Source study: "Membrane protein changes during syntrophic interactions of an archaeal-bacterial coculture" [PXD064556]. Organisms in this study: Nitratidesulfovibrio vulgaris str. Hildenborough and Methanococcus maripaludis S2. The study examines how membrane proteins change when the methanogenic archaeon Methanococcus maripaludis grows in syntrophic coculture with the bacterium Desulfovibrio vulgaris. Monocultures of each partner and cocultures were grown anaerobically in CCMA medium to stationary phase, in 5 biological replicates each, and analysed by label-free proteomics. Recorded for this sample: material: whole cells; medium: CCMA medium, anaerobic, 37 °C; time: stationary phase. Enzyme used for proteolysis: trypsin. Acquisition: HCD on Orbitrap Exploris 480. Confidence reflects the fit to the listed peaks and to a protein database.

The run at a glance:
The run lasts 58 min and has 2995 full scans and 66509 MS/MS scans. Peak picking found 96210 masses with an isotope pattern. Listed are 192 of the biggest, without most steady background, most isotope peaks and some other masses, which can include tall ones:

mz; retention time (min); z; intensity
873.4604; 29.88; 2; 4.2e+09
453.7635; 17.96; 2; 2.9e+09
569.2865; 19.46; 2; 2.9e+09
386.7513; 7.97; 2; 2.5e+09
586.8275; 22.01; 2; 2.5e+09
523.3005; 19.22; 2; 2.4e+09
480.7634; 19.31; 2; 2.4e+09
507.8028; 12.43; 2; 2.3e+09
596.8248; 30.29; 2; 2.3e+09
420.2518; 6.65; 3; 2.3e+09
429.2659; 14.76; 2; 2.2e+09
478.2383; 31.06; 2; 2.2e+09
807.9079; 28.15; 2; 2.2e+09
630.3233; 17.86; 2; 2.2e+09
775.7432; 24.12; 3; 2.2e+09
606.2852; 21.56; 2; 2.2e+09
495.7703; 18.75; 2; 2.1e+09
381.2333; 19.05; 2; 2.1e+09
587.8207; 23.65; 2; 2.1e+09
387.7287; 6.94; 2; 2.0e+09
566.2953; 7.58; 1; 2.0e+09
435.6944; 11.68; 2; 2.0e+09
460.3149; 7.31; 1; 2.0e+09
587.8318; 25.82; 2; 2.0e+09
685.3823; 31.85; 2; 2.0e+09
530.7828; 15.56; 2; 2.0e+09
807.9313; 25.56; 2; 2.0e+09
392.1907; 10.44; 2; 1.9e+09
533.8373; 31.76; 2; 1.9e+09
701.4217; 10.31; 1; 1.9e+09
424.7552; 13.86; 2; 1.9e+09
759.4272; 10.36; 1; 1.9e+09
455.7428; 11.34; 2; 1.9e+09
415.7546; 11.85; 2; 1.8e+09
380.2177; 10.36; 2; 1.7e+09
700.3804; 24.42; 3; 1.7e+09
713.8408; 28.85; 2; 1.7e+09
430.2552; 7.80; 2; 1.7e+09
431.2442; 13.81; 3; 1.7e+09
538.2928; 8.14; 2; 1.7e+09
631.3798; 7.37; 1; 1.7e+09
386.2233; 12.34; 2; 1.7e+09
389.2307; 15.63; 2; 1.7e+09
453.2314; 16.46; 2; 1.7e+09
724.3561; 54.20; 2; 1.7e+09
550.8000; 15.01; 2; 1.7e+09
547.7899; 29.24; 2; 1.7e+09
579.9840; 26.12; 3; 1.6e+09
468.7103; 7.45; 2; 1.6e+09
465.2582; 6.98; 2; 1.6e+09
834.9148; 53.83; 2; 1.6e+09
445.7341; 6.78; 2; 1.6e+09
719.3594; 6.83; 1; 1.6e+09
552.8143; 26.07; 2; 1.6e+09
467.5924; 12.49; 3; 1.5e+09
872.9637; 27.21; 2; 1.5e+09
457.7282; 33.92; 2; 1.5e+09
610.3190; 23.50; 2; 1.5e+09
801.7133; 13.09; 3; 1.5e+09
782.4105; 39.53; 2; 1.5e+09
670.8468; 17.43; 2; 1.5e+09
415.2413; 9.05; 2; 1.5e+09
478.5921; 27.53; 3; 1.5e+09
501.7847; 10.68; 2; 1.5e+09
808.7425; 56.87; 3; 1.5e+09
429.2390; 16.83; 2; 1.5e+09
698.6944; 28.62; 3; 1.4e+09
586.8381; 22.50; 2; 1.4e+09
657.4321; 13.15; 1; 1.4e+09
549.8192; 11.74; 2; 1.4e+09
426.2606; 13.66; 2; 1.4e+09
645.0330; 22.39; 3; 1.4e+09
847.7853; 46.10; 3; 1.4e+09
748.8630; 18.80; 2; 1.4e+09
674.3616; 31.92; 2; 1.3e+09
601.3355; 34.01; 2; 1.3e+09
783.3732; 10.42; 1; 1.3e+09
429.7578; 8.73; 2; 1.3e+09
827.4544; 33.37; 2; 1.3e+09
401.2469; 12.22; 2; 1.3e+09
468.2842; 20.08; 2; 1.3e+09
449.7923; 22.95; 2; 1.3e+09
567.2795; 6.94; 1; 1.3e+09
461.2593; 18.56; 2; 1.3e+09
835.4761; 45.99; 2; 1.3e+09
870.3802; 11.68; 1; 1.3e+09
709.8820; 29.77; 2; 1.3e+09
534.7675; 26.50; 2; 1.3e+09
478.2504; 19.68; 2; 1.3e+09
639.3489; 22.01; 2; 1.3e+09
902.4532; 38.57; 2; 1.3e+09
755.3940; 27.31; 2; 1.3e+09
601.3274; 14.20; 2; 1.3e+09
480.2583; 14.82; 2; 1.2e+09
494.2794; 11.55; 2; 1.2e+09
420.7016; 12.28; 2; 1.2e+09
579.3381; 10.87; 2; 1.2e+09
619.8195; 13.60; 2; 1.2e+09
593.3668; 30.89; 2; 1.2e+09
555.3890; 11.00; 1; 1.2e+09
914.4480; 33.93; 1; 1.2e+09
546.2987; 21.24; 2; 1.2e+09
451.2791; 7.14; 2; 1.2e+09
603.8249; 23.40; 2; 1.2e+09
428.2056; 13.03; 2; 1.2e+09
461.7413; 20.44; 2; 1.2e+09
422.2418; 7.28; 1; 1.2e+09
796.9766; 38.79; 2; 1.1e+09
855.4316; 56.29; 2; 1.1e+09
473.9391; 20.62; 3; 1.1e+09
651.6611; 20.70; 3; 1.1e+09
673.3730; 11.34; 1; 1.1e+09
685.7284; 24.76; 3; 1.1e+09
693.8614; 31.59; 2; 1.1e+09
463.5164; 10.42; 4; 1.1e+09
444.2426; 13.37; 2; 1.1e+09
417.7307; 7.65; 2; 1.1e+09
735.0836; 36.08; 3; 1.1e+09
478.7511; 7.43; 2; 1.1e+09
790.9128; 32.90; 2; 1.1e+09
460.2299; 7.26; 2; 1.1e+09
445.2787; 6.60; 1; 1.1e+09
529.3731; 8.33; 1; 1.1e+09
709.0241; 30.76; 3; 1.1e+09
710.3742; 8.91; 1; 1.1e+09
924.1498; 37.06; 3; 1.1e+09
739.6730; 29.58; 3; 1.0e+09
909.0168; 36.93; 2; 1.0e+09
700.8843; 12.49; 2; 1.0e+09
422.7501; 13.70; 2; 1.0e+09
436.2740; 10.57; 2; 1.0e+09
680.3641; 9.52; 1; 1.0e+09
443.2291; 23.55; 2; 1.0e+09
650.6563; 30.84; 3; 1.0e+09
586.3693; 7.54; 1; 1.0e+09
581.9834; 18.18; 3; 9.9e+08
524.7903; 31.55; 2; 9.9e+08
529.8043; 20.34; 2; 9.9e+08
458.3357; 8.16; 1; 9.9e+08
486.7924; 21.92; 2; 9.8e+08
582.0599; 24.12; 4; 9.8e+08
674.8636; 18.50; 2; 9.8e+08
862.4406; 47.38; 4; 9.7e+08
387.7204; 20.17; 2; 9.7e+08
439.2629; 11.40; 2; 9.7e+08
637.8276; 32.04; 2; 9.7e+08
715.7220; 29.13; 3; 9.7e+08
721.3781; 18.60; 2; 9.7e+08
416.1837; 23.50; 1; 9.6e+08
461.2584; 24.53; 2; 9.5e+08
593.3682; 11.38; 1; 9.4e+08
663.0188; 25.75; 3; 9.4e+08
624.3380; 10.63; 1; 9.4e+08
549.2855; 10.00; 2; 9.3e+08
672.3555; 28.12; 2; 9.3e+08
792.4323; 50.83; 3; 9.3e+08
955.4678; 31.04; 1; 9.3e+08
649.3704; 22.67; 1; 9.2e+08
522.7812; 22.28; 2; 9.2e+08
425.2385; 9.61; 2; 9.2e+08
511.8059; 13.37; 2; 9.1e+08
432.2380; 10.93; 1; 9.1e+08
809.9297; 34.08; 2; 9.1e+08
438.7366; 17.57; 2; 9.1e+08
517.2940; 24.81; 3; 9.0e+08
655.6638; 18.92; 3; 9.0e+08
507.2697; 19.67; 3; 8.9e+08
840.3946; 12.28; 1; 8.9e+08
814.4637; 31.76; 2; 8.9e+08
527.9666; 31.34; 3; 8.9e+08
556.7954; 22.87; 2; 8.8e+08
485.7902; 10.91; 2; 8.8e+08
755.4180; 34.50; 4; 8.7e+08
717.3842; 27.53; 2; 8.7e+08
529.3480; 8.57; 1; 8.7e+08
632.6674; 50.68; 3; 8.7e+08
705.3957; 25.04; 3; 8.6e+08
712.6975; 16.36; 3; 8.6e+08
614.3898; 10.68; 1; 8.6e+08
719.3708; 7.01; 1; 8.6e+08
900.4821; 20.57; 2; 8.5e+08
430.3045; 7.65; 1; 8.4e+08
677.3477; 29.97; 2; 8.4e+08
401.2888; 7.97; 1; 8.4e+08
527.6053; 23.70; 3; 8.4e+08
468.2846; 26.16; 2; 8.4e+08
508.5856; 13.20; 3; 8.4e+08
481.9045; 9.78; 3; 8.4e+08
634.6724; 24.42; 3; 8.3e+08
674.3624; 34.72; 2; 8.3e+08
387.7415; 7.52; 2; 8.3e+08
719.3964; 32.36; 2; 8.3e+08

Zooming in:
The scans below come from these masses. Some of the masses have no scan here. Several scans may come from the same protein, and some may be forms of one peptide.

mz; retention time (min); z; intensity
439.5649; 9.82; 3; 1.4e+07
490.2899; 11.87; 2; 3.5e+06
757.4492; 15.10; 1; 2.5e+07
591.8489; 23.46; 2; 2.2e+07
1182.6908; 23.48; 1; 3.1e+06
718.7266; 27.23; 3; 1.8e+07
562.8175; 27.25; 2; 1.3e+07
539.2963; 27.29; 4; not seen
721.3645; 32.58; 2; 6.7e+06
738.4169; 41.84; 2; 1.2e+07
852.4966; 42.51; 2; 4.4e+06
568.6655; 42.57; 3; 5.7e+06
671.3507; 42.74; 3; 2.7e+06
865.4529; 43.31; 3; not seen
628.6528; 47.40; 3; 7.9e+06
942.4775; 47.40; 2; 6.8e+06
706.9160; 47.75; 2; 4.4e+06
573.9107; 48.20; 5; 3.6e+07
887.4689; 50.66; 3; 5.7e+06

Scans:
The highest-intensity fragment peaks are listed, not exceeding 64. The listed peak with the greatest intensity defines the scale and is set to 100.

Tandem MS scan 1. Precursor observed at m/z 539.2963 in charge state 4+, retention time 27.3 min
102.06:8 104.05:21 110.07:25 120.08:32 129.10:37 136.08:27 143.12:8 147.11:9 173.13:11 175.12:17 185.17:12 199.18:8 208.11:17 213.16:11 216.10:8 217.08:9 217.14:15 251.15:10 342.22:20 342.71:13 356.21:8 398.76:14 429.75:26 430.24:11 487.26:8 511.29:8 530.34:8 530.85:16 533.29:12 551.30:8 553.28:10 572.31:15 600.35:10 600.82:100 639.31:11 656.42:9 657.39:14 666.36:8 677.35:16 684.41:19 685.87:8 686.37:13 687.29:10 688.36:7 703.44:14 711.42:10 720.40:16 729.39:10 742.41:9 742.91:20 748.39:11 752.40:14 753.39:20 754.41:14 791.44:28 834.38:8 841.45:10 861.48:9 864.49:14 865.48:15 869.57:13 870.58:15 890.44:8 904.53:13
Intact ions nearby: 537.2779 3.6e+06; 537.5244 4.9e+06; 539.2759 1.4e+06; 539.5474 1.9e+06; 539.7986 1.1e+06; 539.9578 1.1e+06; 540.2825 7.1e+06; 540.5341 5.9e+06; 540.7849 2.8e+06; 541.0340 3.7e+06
Interpretation: GIKVDSPGSIGGIDGLDRIER [0.99]
Fragment ions:
- 102.06: E immonium
- 143.12: a2
- 175.12: y1
- 429.75: y7²⁺
- 487.26: y8²⁺
- 572.31: y10²⁺
- 600.35: b6
- 600.82: y11²⁺
- 677.35: b15²⁺
- 688.36: y5
- 720.40: y14-H2O²⁺
- 729.39: y14²⁺
- 754.41: b8
- 841.45: b9

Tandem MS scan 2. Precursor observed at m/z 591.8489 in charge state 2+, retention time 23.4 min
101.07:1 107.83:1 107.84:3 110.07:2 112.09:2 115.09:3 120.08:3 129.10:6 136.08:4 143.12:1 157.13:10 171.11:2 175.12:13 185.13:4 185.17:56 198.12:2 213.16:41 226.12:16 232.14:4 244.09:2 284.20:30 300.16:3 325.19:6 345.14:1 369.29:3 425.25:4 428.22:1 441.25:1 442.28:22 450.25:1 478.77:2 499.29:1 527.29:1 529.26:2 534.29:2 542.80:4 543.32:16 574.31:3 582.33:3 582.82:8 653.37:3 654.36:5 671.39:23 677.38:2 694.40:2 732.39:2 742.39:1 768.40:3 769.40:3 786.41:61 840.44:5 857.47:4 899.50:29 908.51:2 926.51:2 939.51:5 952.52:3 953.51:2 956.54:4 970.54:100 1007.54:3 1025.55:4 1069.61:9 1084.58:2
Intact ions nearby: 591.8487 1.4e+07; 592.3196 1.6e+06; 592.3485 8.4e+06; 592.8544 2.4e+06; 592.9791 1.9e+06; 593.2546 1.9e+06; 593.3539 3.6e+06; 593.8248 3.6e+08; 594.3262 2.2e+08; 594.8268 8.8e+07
Interpretation: IVAIDQTPIGR [0.99]
Fragment ions:
- 101.07: Q immonium
- 112.09: R-NH3 immonium
- 143.12: internal-VA-CO
- 157.13: internal-AI-CO
- 171.11: internal-VA
- 175.12: y1
- 185.13: internal-AI
- 185.17: a2
- 213.16: b2
- 232.14: y2
- 244.09: internal-DQ
- 284.20: b3
- 300.16: internal-AID
- 345.14: internal-DQT
- 425.25: y4-NH3
- 428.22: internal-AIDQ
- 442.28: y4
- 450.25: y8²⁺
- 543.32: y5
- 653.37: y6-H2O
- 654.36: y6-NH3
- 671.39: y6
- 768.40: y7-H2O
- 786.41: y7
- 899.50: y8
- 952.52: y9-H2O
- 953.51: y9-NH3
- 970.54: y9
- 1069.61: y10

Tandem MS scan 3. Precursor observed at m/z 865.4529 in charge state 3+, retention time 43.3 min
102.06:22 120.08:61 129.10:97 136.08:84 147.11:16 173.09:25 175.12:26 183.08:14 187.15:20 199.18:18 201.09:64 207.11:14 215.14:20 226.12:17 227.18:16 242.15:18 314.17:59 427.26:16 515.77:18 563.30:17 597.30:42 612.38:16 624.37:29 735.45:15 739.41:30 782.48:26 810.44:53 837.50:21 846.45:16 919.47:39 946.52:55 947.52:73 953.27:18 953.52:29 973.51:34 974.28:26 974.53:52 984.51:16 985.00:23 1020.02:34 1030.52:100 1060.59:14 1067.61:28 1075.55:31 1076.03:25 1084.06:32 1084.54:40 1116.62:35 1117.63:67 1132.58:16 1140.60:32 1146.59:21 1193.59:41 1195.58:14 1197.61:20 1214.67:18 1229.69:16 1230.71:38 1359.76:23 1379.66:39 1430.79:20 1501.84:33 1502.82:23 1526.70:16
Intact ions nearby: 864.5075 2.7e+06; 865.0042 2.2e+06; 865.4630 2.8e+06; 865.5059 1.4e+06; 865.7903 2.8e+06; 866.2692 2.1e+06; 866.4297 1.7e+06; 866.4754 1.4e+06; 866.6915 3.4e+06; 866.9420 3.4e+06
Interpretation: no confident match
A peptide near this m/z would explain some peaks: EALLQAAKELFGEYGYADTTFKK (3+), giving y1 147.11, b2 201.09, b3 314.17, b4 427.26, y5 624.37, y7 810.44, y8 973.51, y9 1030.52, b10 1067.61, y10 1193.59, y12 1379.66

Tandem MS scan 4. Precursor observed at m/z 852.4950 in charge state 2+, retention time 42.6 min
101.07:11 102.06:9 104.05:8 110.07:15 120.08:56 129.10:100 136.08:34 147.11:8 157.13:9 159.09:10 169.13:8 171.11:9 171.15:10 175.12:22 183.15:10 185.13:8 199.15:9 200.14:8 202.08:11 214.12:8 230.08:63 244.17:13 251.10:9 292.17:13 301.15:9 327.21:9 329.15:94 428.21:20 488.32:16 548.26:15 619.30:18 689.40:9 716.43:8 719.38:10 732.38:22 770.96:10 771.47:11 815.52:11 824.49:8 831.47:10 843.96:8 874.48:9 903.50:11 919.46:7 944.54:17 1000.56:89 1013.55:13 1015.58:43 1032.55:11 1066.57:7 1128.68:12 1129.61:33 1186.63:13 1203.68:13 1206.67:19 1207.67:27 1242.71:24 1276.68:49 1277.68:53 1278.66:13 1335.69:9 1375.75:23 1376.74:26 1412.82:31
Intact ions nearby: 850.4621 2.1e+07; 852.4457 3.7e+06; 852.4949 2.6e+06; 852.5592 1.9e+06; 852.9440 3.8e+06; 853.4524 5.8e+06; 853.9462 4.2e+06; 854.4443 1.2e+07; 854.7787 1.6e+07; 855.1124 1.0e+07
Interpretation: YKGLNIAEVLDLTVR [0.99]
Fragment ions:
- 102.06: E immonium
- 136.08: Y immonium
- 175.12: y1
- 292.17: b2
- 488.32: y4
- 689.40: b6
- 716.43: y6
- 770.96: y14²⁺
- 944.54: y8
- 1015.58: y9
- 1128.68: y10
- 1242.71: y11
- 1412.82: y13
Probable second peptide in the scan: NDVVFEPALSLSWAR (2+), giving b2 230.08, b3 329.15, b4 428.21, y6 719.38, y9 1000.56, y11 1276.68, y12 1375.75

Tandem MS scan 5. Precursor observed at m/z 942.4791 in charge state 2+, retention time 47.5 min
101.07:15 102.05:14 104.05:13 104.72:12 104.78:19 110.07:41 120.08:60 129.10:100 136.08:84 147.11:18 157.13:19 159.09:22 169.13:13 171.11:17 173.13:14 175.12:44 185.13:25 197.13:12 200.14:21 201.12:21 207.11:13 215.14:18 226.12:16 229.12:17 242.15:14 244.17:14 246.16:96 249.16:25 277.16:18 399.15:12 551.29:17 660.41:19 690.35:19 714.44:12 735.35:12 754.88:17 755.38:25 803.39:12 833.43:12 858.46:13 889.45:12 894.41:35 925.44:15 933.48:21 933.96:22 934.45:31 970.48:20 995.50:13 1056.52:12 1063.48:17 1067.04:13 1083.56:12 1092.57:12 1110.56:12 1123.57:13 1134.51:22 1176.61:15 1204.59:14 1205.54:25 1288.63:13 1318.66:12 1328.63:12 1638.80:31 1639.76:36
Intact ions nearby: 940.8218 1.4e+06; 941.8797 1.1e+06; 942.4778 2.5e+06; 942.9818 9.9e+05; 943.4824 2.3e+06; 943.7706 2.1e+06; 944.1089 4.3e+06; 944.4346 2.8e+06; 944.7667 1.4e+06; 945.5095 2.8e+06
Interpretation: IFDEIRDIFAMTADAR [0.90]
Fragment ions:
- 102.05: E immonium
- 104.05: M immonium
- 120.08: F immonium
- 175.12: y1
- 246.16: y2
- 690.35: y12²⁺
- 735.35: y7
- 754.88: y13²⁺
- 755.38: y13²⁺ iso1
- 803.39: y14-H2O²⁺
- 889.45: b7
- 933.48: precursor-H2O²⁺
- 933.96: precursor-NH3²⁺
- 995.50: y9
- 1638.80: b14

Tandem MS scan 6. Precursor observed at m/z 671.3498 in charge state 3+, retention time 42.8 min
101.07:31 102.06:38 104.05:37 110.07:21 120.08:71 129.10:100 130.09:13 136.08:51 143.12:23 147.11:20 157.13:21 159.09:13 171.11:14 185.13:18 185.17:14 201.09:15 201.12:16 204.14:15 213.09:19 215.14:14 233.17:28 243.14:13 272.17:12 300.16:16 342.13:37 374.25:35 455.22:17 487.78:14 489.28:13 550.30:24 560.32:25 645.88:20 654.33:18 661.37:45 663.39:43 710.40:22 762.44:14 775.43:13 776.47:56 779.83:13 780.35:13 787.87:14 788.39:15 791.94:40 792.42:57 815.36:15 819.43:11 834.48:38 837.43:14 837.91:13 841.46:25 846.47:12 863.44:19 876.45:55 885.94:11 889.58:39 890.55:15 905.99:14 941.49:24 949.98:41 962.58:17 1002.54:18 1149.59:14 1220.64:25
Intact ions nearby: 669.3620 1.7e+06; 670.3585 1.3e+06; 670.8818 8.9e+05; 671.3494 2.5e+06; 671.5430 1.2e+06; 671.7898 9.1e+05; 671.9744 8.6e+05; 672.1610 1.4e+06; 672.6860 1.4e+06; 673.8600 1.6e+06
Interpretation: IFDEIRDIFAMTADARK [0.99]
Fragment ions:
- 102.06: E immonium
- 104.05: M immonium
- 120.08: F immonium
- 129.10: y1-H2O
- 130.09: y1-NH3
- 147.11: y1
- 233.17: a2
- 374.25: y3
- 489.28: y4
- 560.32: y5
- 661.37: y6
- 863.44: y8
- 876.45: y15²⁺
- 949.98: y16²⁺
- 1002.54: b8
- 1149.59: b9
- 1220.64: b10

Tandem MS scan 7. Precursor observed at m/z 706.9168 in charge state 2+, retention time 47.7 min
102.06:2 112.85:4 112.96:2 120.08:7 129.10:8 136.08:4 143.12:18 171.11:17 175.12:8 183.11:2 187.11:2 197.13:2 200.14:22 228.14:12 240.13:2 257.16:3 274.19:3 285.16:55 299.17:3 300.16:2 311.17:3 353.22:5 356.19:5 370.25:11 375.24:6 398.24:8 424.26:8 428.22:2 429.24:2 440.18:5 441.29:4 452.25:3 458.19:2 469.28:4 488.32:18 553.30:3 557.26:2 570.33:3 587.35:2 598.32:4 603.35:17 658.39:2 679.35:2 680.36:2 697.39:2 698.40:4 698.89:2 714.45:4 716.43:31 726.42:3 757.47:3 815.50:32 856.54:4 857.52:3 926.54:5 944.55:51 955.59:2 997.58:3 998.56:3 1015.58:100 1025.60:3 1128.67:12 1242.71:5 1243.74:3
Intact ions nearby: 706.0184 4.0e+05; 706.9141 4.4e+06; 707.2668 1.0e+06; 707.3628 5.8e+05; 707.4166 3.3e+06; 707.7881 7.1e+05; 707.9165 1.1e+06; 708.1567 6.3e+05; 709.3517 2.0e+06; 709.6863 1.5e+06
Against scan 4, the neutral mass is about 291.16 Da lighter. Shared peaks include that scan's y1, y4, y6, y8, y9, y10 and y11. Moved by the same mass: scan 4's b6 to 398.24 (b4 here).
Interpretation: GLNIAEVLDLTVR [0.99]
Fragment ions:
- 102.06: E immonium
- 143.12: a2
- 171.11: b2
- 175.12: y1
- 200.14: internal-LN-CO
- 228.14: internal-LN
- 257.16: a3
- 274.19: y2
- 285.16: b3
- 299.17: internal-NIA
- 300.16: internal-AEV
- 370.25: a4
- 375.24: y3
- 398.24: b4
- 428.22: internal-NIAE
- 441.29: a5
- 452.25: b5-NH3
- 469.28: b5
- 488.32: y4
- 570.33: a6
- 598.32: b6
- 603.35: y5
- 680.36: b7-NH3
- 697.39: b7
- 698.40: precursor-NH3²⁺
- 716.43: y6
- 815.50: y7
- 926.54: y8-H2O
- 944.55: y8
- 997.58: y9-H2O
- 998.56: y9-NH3
- 1015.58: y9
- 1128.67: y10
- 1242.71: y11

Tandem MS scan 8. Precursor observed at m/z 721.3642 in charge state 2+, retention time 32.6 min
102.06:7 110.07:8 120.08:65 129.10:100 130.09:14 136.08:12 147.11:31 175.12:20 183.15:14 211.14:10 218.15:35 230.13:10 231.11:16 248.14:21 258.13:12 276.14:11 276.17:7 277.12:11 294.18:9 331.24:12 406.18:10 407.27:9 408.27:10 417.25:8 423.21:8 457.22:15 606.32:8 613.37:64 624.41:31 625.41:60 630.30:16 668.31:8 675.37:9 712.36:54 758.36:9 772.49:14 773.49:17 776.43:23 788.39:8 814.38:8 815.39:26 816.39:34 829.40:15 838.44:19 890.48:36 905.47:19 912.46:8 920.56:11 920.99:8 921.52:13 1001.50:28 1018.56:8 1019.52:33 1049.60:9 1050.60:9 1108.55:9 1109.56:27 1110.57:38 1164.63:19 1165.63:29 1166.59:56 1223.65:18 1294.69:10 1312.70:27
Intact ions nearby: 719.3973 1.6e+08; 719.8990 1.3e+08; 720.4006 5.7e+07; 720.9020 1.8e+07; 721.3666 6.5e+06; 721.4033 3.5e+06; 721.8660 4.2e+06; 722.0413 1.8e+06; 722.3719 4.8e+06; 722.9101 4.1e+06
Interpretation: QFFENYPVLER [0.99]
Fragment ions:
- 102.06: E immonium
- 120.08: F immonium
- 136.08: Y immonium
- 175.12: y1
- 248.14: a2
- 258.13: b2-H2O
- 276.14: b2
- 406.18: b3-NH3
- 417.25: y3
- 423.21: b3
- 613.37: y5
- 712.36: precursor-H2O²⁺
- 776.43: y6
- 890.48: y7
- 1001.50: y8-H2O
- 1019.52: y8
- 1166.59: y9

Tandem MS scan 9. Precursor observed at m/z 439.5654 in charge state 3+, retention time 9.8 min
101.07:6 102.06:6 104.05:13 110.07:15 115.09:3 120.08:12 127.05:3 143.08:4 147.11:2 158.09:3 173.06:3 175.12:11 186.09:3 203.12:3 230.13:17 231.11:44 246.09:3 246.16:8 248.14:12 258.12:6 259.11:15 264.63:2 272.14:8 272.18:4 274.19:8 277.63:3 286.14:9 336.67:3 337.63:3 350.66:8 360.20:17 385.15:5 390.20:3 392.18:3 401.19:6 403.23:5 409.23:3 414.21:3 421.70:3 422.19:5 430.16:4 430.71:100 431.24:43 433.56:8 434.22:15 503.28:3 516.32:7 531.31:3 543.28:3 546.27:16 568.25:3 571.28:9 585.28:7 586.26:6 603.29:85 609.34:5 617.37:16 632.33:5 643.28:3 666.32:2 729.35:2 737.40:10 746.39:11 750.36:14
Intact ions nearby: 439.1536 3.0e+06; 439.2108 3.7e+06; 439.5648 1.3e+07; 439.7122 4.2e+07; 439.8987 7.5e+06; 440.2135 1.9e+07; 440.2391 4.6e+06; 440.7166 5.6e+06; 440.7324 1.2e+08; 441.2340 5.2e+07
Interpretation: RYNHETLEVR [0.99]
Fragment ions:
- 102.06: E immonium
- 110.07: H immonium
- 158.09: y1-NH3
- 175.12: y1
- 274.19: y2
- 277.63: b4-NH3²⁺
- 286.14: b4²⁺
- 350.66: b5²⁺
- 392.18: b6-H2O²⁺
- 401.19: b6²⁺
- 403.23: y3
- 433.56: precursor-H2O³⁺
- 434.22: b3
- 516.32: y4
- 543.28: a4
- 571.28: b4
- 617.37: y5
Probable second peptide in the scan: QFGDANAR (2+), giving y2 246.16, y3 360.20, y4 431.24, y5 546.27, y6 603.29, y7 750.36

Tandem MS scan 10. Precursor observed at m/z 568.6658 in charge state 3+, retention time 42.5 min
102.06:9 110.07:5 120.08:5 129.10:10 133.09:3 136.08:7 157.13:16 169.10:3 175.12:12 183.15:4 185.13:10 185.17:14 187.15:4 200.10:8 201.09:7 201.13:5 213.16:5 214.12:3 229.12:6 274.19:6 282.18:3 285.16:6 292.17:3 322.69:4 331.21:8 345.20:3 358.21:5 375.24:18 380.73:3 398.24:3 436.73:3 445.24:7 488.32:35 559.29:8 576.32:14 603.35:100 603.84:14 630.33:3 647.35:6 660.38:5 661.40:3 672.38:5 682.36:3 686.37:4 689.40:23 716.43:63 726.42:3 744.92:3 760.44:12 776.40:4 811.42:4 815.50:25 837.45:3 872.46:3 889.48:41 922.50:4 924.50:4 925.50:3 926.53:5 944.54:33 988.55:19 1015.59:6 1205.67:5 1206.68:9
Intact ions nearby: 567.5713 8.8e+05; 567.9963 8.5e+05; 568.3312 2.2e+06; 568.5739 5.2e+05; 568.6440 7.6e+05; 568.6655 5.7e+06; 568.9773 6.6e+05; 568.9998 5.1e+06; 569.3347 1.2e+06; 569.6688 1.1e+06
The same neutral mass as scan 4, in a different charge state and at about the same time. Recurring here: that scan's b2, b6, y1, y4, y6, y8 and y9.
Interpretation: YKGLNIAEVLDLTVR [0.98]
Fragment ions:
- 102.06: E immonium
- 136.08: Y immonium
- 157.13: internal-IA-CO
- 175.12: y1
- 185.13: internal-IA
- 185.17: internal-VL-CO
- 201.09: internal-AE
- 201.13: internal-TV
- 213.16: internal-VL
- 229.12: internal-EV
- 274.19: y2
- 285.16: internal-GLN
- 292.17: b2
- 345.20: b6²⁺
- 358.21: y3-NH3
- 375.24: y3
- 398.24: internal-GLNI
- 436.73: b8-NH3²⁺
- 445.24: b8²⁺
- 488.32: y4
- 559.29: b5-NH3
- 576.32: b5
- 603.35: y5
- 661.40: a6
- 672.38: b6-NH3
- 689.40: b6
- 716.43: y6
- 760.44: b7
- 815.50: y7
- 872.46: b8-NH3
- 889.48: b8
- 926.53: y8-H2O
- 944.54: y8
- 988.55: b9
- 1015.59: y9

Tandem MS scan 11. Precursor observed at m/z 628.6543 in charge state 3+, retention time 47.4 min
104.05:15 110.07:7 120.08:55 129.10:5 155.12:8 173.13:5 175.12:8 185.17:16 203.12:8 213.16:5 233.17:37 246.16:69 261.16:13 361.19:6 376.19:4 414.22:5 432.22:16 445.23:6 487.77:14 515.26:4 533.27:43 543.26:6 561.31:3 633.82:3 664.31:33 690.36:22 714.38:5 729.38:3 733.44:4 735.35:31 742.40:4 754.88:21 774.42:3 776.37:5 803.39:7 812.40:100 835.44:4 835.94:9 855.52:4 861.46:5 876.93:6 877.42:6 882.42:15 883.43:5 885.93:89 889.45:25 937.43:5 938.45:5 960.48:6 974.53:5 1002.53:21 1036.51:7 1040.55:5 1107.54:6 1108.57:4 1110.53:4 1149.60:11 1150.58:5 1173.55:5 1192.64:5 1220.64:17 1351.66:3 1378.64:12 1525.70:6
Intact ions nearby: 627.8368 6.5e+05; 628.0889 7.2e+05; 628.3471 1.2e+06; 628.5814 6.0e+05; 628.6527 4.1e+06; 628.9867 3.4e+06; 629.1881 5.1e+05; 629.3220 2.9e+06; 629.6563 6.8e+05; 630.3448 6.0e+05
Same neutral mass as scan 5, at another charge and at about the same time. Shared peaks include scan 5's b7, y1, y2, y7, y12²⁺ and y13²⁺.
Interpretation: IFDEIRDIFAMTADAR [0.99]
Fragment ions:
- 104.05: M immonium
- 120.08: F immonium
- 175.12: y1
- 233.17: a2
- 246.16: y2
- 261.16: b2
- 361.19: y3
- 376.19: b3
- 414.22: y4-H2O
- 432.22: y4
- 445.23: b7²⁺
- 515.26: y5-H2O
- 533.27: y5
- 633.82: y11²⁺
- 664.31: y6
- 690.36: y12²⁺
- 735.35: y7
- 754.88: y13²⁺
- 774.42: b6
- 803.39: y14-H2O²⁺
- 812.40: y14²⁺
- 861.46: a7
- 876.93: y15-H2O²⁺
- 877.42: y15-NH3²⁺
- 882.42: y8
- 885.93: y15²⁺
- 889.45: b7
- 974.53: a8
- 1002.53: b8
- 1110.53: y10
- 1149.60: b9
- 1192.64: a10
- 1220.64: b10

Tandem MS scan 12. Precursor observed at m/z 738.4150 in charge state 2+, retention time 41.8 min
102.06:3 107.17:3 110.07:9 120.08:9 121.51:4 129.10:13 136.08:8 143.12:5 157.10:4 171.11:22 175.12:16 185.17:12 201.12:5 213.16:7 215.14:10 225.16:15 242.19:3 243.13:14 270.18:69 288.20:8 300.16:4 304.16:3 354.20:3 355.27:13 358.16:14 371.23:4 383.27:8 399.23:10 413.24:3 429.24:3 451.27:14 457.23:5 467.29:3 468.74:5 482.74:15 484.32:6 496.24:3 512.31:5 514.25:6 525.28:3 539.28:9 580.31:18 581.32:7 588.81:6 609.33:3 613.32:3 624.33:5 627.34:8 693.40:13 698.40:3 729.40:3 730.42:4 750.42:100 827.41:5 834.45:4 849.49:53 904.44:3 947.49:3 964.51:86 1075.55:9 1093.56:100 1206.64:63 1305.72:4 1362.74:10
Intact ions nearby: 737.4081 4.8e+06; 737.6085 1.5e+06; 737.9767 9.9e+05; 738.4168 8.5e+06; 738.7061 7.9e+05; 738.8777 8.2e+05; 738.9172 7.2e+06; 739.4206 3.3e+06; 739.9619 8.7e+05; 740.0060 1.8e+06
Interpretation: LGVLEDVGLEYLR [0.99]
Fragment ions:
- 102.06: E immonium
- 129.10: internal-GV-CO
- 136.08: Y immonium
- 143.12: a2
- 157.10: internal-GV
- 171.11: b2
- 175.12: y1
- 185.17: internal-VL-CO
- 213.16: internal-VL
- 215.14: internal-LE-CO
- 242.19: a3
- 243.13: internal-LE
- 270.18: b3
- 288.20: y2
- 300.16: internal-GLE
- 355.27: a4
- 358.16: internal-LED
- 383.27: b4
- 399.23: internal-GVLE
- 451.27: y3
- 457.23: internal-VLED
- 512.31: b5
- 580.31: y4
- 609.33: b6-H2O
- 627.34: b6
- 693.40: y5
- 750.42: y6
- 849.49: y7
- 947.49: y8-NH3
- 964.51: y8
- 1075.55: y9-H2O
- 1093.56: y9
- 1206.64: y10
- 1305.72: y11
- 1362.74: y12

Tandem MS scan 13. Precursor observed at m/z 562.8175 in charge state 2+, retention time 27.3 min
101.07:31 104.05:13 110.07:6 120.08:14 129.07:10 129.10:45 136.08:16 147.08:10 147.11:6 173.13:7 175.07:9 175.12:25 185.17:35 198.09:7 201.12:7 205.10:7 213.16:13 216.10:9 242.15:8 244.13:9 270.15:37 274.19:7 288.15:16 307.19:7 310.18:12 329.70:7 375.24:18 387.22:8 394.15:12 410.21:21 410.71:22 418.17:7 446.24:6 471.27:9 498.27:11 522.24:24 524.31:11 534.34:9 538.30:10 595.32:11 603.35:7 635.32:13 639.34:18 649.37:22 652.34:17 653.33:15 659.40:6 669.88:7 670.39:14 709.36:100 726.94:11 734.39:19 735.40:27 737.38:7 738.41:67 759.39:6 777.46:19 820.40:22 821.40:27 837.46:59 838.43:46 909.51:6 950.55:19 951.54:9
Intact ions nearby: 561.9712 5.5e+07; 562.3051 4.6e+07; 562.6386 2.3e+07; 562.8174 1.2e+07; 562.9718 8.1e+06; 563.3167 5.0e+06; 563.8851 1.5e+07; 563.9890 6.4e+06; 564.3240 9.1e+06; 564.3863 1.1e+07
Interpretation: SSLVVDTLYK [0.99]
Fragment ions:
- 129.10: y1-H2O
- 136.08: Y immonium
- 147.08: a2
- 147.11: y1
- 175.07: b2
- 270.15: b3-H2O
- 288.15: b3
- 310.18: y2
- 387.22: b4
- 524.31: y4
- 639.34: y5
- 738.41: y6
- 837.46: y7
- 950.55: y8
Probable second peptide in the scan: VIKDFMIQGGGYTVR (3+), giving y1 175.12, b2 213.16, y2 274.19, y3 375.24, y4 538.30, y5 595.32, b5 603.35, y6 652.34, y7 709.36, b6 734.39

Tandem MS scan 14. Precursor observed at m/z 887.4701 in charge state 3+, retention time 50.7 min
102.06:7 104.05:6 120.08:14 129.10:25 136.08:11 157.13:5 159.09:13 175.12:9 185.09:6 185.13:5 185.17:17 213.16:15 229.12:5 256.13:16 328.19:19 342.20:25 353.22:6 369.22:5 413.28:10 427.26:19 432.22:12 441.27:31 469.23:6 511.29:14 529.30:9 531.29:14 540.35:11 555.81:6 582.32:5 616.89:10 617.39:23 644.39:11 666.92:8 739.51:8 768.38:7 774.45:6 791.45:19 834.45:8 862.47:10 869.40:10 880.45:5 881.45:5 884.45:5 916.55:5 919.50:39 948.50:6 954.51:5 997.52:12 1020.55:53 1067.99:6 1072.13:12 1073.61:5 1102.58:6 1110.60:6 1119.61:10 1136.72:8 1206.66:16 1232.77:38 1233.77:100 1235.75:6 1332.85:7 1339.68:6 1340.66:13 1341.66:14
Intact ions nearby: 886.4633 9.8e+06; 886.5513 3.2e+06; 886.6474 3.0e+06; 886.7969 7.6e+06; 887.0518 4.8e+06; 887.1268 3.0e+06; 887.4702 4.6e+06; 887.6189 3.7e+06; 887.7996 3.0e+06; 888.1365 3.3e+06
Interpretation: IVSAGTPEEIIADSASVTGAFLVQER [0.99]
Fragment ions:
- 102.06: E immonium
- 120.08: F immonium
- 175.12: y1
- 185.17: a2
- 213.16: b2
- 256.13: internal-GTP
- 353.22: b4-H2O
- 427.26: internal-EIIA
- 432.22: y3
- 469.23: internal-PEEI
- 511.29: b6-H2O
- 529.30: b6
- 531.29: y4
- 582.32: internal-PEEII
- 791.45: y6
- 862.47: y7
- 884.45: b9
- 919.50: y8
- 997.52: b10
- 1020.55: y9
- 1110.60: b11
- 1119.61: y10
- 1206.66: y11
Probable second peptide in the scan: IDLVVPGPELPLVLGLK (2+), giving b2 229.12, b3 342.20, b4 441.27, b5 540.35, y7 739.51, y12 1232.77

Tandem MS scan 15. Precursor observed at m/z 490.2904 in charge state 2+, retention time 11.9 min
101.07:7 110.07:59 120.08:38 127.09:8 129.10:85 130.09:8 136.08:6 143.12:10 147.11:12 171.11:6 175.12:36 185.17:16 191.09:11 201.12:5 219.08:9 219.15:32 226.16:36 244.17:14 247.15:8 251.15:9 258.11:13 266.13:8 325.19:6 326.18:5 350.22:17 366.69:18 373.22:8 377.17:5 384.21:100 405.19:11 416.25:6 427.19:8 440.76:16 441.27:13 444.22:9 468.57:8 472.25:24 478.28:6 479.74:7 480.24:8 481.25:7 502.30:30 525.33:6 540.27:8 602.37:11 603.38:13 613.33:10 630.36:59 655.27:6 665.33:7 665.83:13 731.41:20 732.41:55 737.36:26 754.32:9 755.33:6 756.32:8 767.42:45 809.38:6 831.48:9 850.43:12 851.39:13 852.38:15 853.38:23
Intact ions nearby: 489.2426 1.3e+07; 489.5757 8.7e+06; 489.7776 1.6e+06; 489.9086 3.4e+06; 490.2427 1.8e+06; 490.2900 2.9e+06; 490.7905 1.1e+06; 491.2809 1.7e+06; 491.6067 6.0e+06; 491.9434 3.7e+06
Interpretation: VLHQLVDR [0.99]
Fragment ions:
- 101.07: Q immonium
- 110.07: H immonium
- 175.12: y1
- 185.17: a2
- 350.22: b3
- 384.21: y6²⁺
- 440.76: y7²⁺
- 478.28: b4
- 502.30: y4
- 613.33: y5-NH3
- 630.36: y5
- 767.42: y6

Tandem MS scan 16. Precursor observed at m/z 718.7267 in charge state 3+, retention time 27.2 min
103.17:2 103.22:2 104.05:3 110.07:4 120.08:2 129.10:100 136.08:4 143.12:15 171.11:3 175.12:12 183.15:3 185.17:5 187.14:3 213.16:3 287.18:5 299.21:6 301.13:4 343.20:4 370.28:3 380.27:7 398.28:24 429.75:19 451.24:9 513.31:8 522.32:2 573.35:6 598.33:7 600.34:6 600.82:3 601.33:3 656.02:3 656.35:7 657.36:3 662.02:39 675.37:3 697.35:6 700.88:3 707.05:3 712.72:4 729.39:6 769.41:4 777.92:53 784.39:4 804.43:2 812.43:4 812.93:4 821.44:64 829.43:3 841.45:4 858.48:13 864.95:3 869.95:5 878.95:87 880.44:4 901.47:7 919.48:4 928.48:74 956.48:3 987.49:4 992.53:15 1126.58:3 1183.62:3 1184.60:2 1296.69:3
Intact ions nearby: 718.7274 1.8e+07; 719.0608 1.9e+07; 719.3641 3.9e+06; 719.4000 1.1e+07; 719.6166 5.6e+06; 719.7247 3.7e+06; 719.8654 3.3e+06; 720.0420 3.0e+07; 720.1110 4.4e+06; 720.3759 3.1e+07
The same neutral mass as scan 1, at another charge and at about the same time. Recurring here: scan 1's b6, y1, y7²⁺, y11²⁺ and y14²⁺.
Interpretation: GIKVDSPGSIGGIDGLDRIER [0.99]
Fragment ions:
- 143.12: a2
- 171.11: b2
- 175.12: y1
- 287.18: y4²⁺
- 299.21: b3
- 343.20: internal-KVD
- 370.28: a4
- 380.27: b4-H2O
- 398.28: b4
- 429.75: y7²⁺
- 513.31: b5
- 573.35: y4
- 600.34: b6
- 600.82: y11²⁺
- 657.36: y12²⁺
- 662.02: y19³⁺
- 700.88: y13²⁺
- 712.72: precursor-H2O³⁺
- 729.39: y14²⁺
- 769.41: y15-NH3²⁺
- 777.92: y15²⁺
- 812.43: y16-H2O²⁺
- 812.93: y16-NH3²⁺
- 821.44: y16²⁺
- 858.48: y7
- 869.95: y17-H2O²⁺
- 878.95: y17²⁺
- 919.48: y18-H2O²⁺
- 928.48: y18²⁺
- 956.48: y8-NH3
- 992.53: y19²⁺
- 1126.58: y10-NH3
- 1183.62: y11-NH3
- 1296.69: b14

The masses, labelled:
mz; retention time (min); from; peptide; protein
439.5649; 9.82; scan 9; RYNHETLEVR; uvrA
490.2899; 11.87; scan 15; VLHQLVDR; uvrA
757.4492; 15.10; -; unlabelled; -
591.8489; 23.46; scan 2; IVAIDQTPIGR; uvrA
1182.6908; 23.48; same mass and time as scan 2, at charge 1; IVAIDQTPIGR; uvrA
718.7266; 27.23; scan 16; GIKVDSPGSIGGIDGLDRIER; uvrA
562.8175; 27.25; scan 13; SSLVVDTLYK; uvrA
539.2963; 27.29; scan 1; GIKVDSPGSIGGIDGLDRIER; uvrA
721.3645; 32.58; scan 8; QFFENYPVLER; uvrA
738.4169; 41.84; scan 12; LGVLEDVGLEYLR; uvrA
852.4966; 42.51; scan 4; YKGLNIAEVLDLTVR; uvrA
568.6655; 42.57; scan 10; YKGLNIAEVLDLTVR; uvrA
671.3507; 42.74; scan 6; IFDEIRDIFAMTADARK; uvrA
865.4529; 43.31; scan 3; unlabelled; -
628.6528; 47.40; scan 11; IFDEIRDIFAMTADAR; uvrA
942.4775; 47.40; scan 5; IFDEIRDIFAMTADAR; uvrA
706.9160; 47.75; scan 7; GLNIAEVLDLTVR; uvrA
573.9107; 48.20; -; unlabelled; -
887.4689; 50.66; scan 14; IVSAGTPEEIIADSASVTGAFLVQER; uvrA

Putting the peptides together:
- Scans 1, 2, 4, 5, 6, 7, 8, 9, 10, 11, 12, 13, 14, 15 and 16: 12 peptides of UvrABC system protein A (uvrA, Q72AK5, Nitratidesulfovibrio vulgaris). These scans cover residues 658-667, 674-705, 717-733, 780-804, 808-818, 820-832, 884-891 and 925-950 of its 956 residues.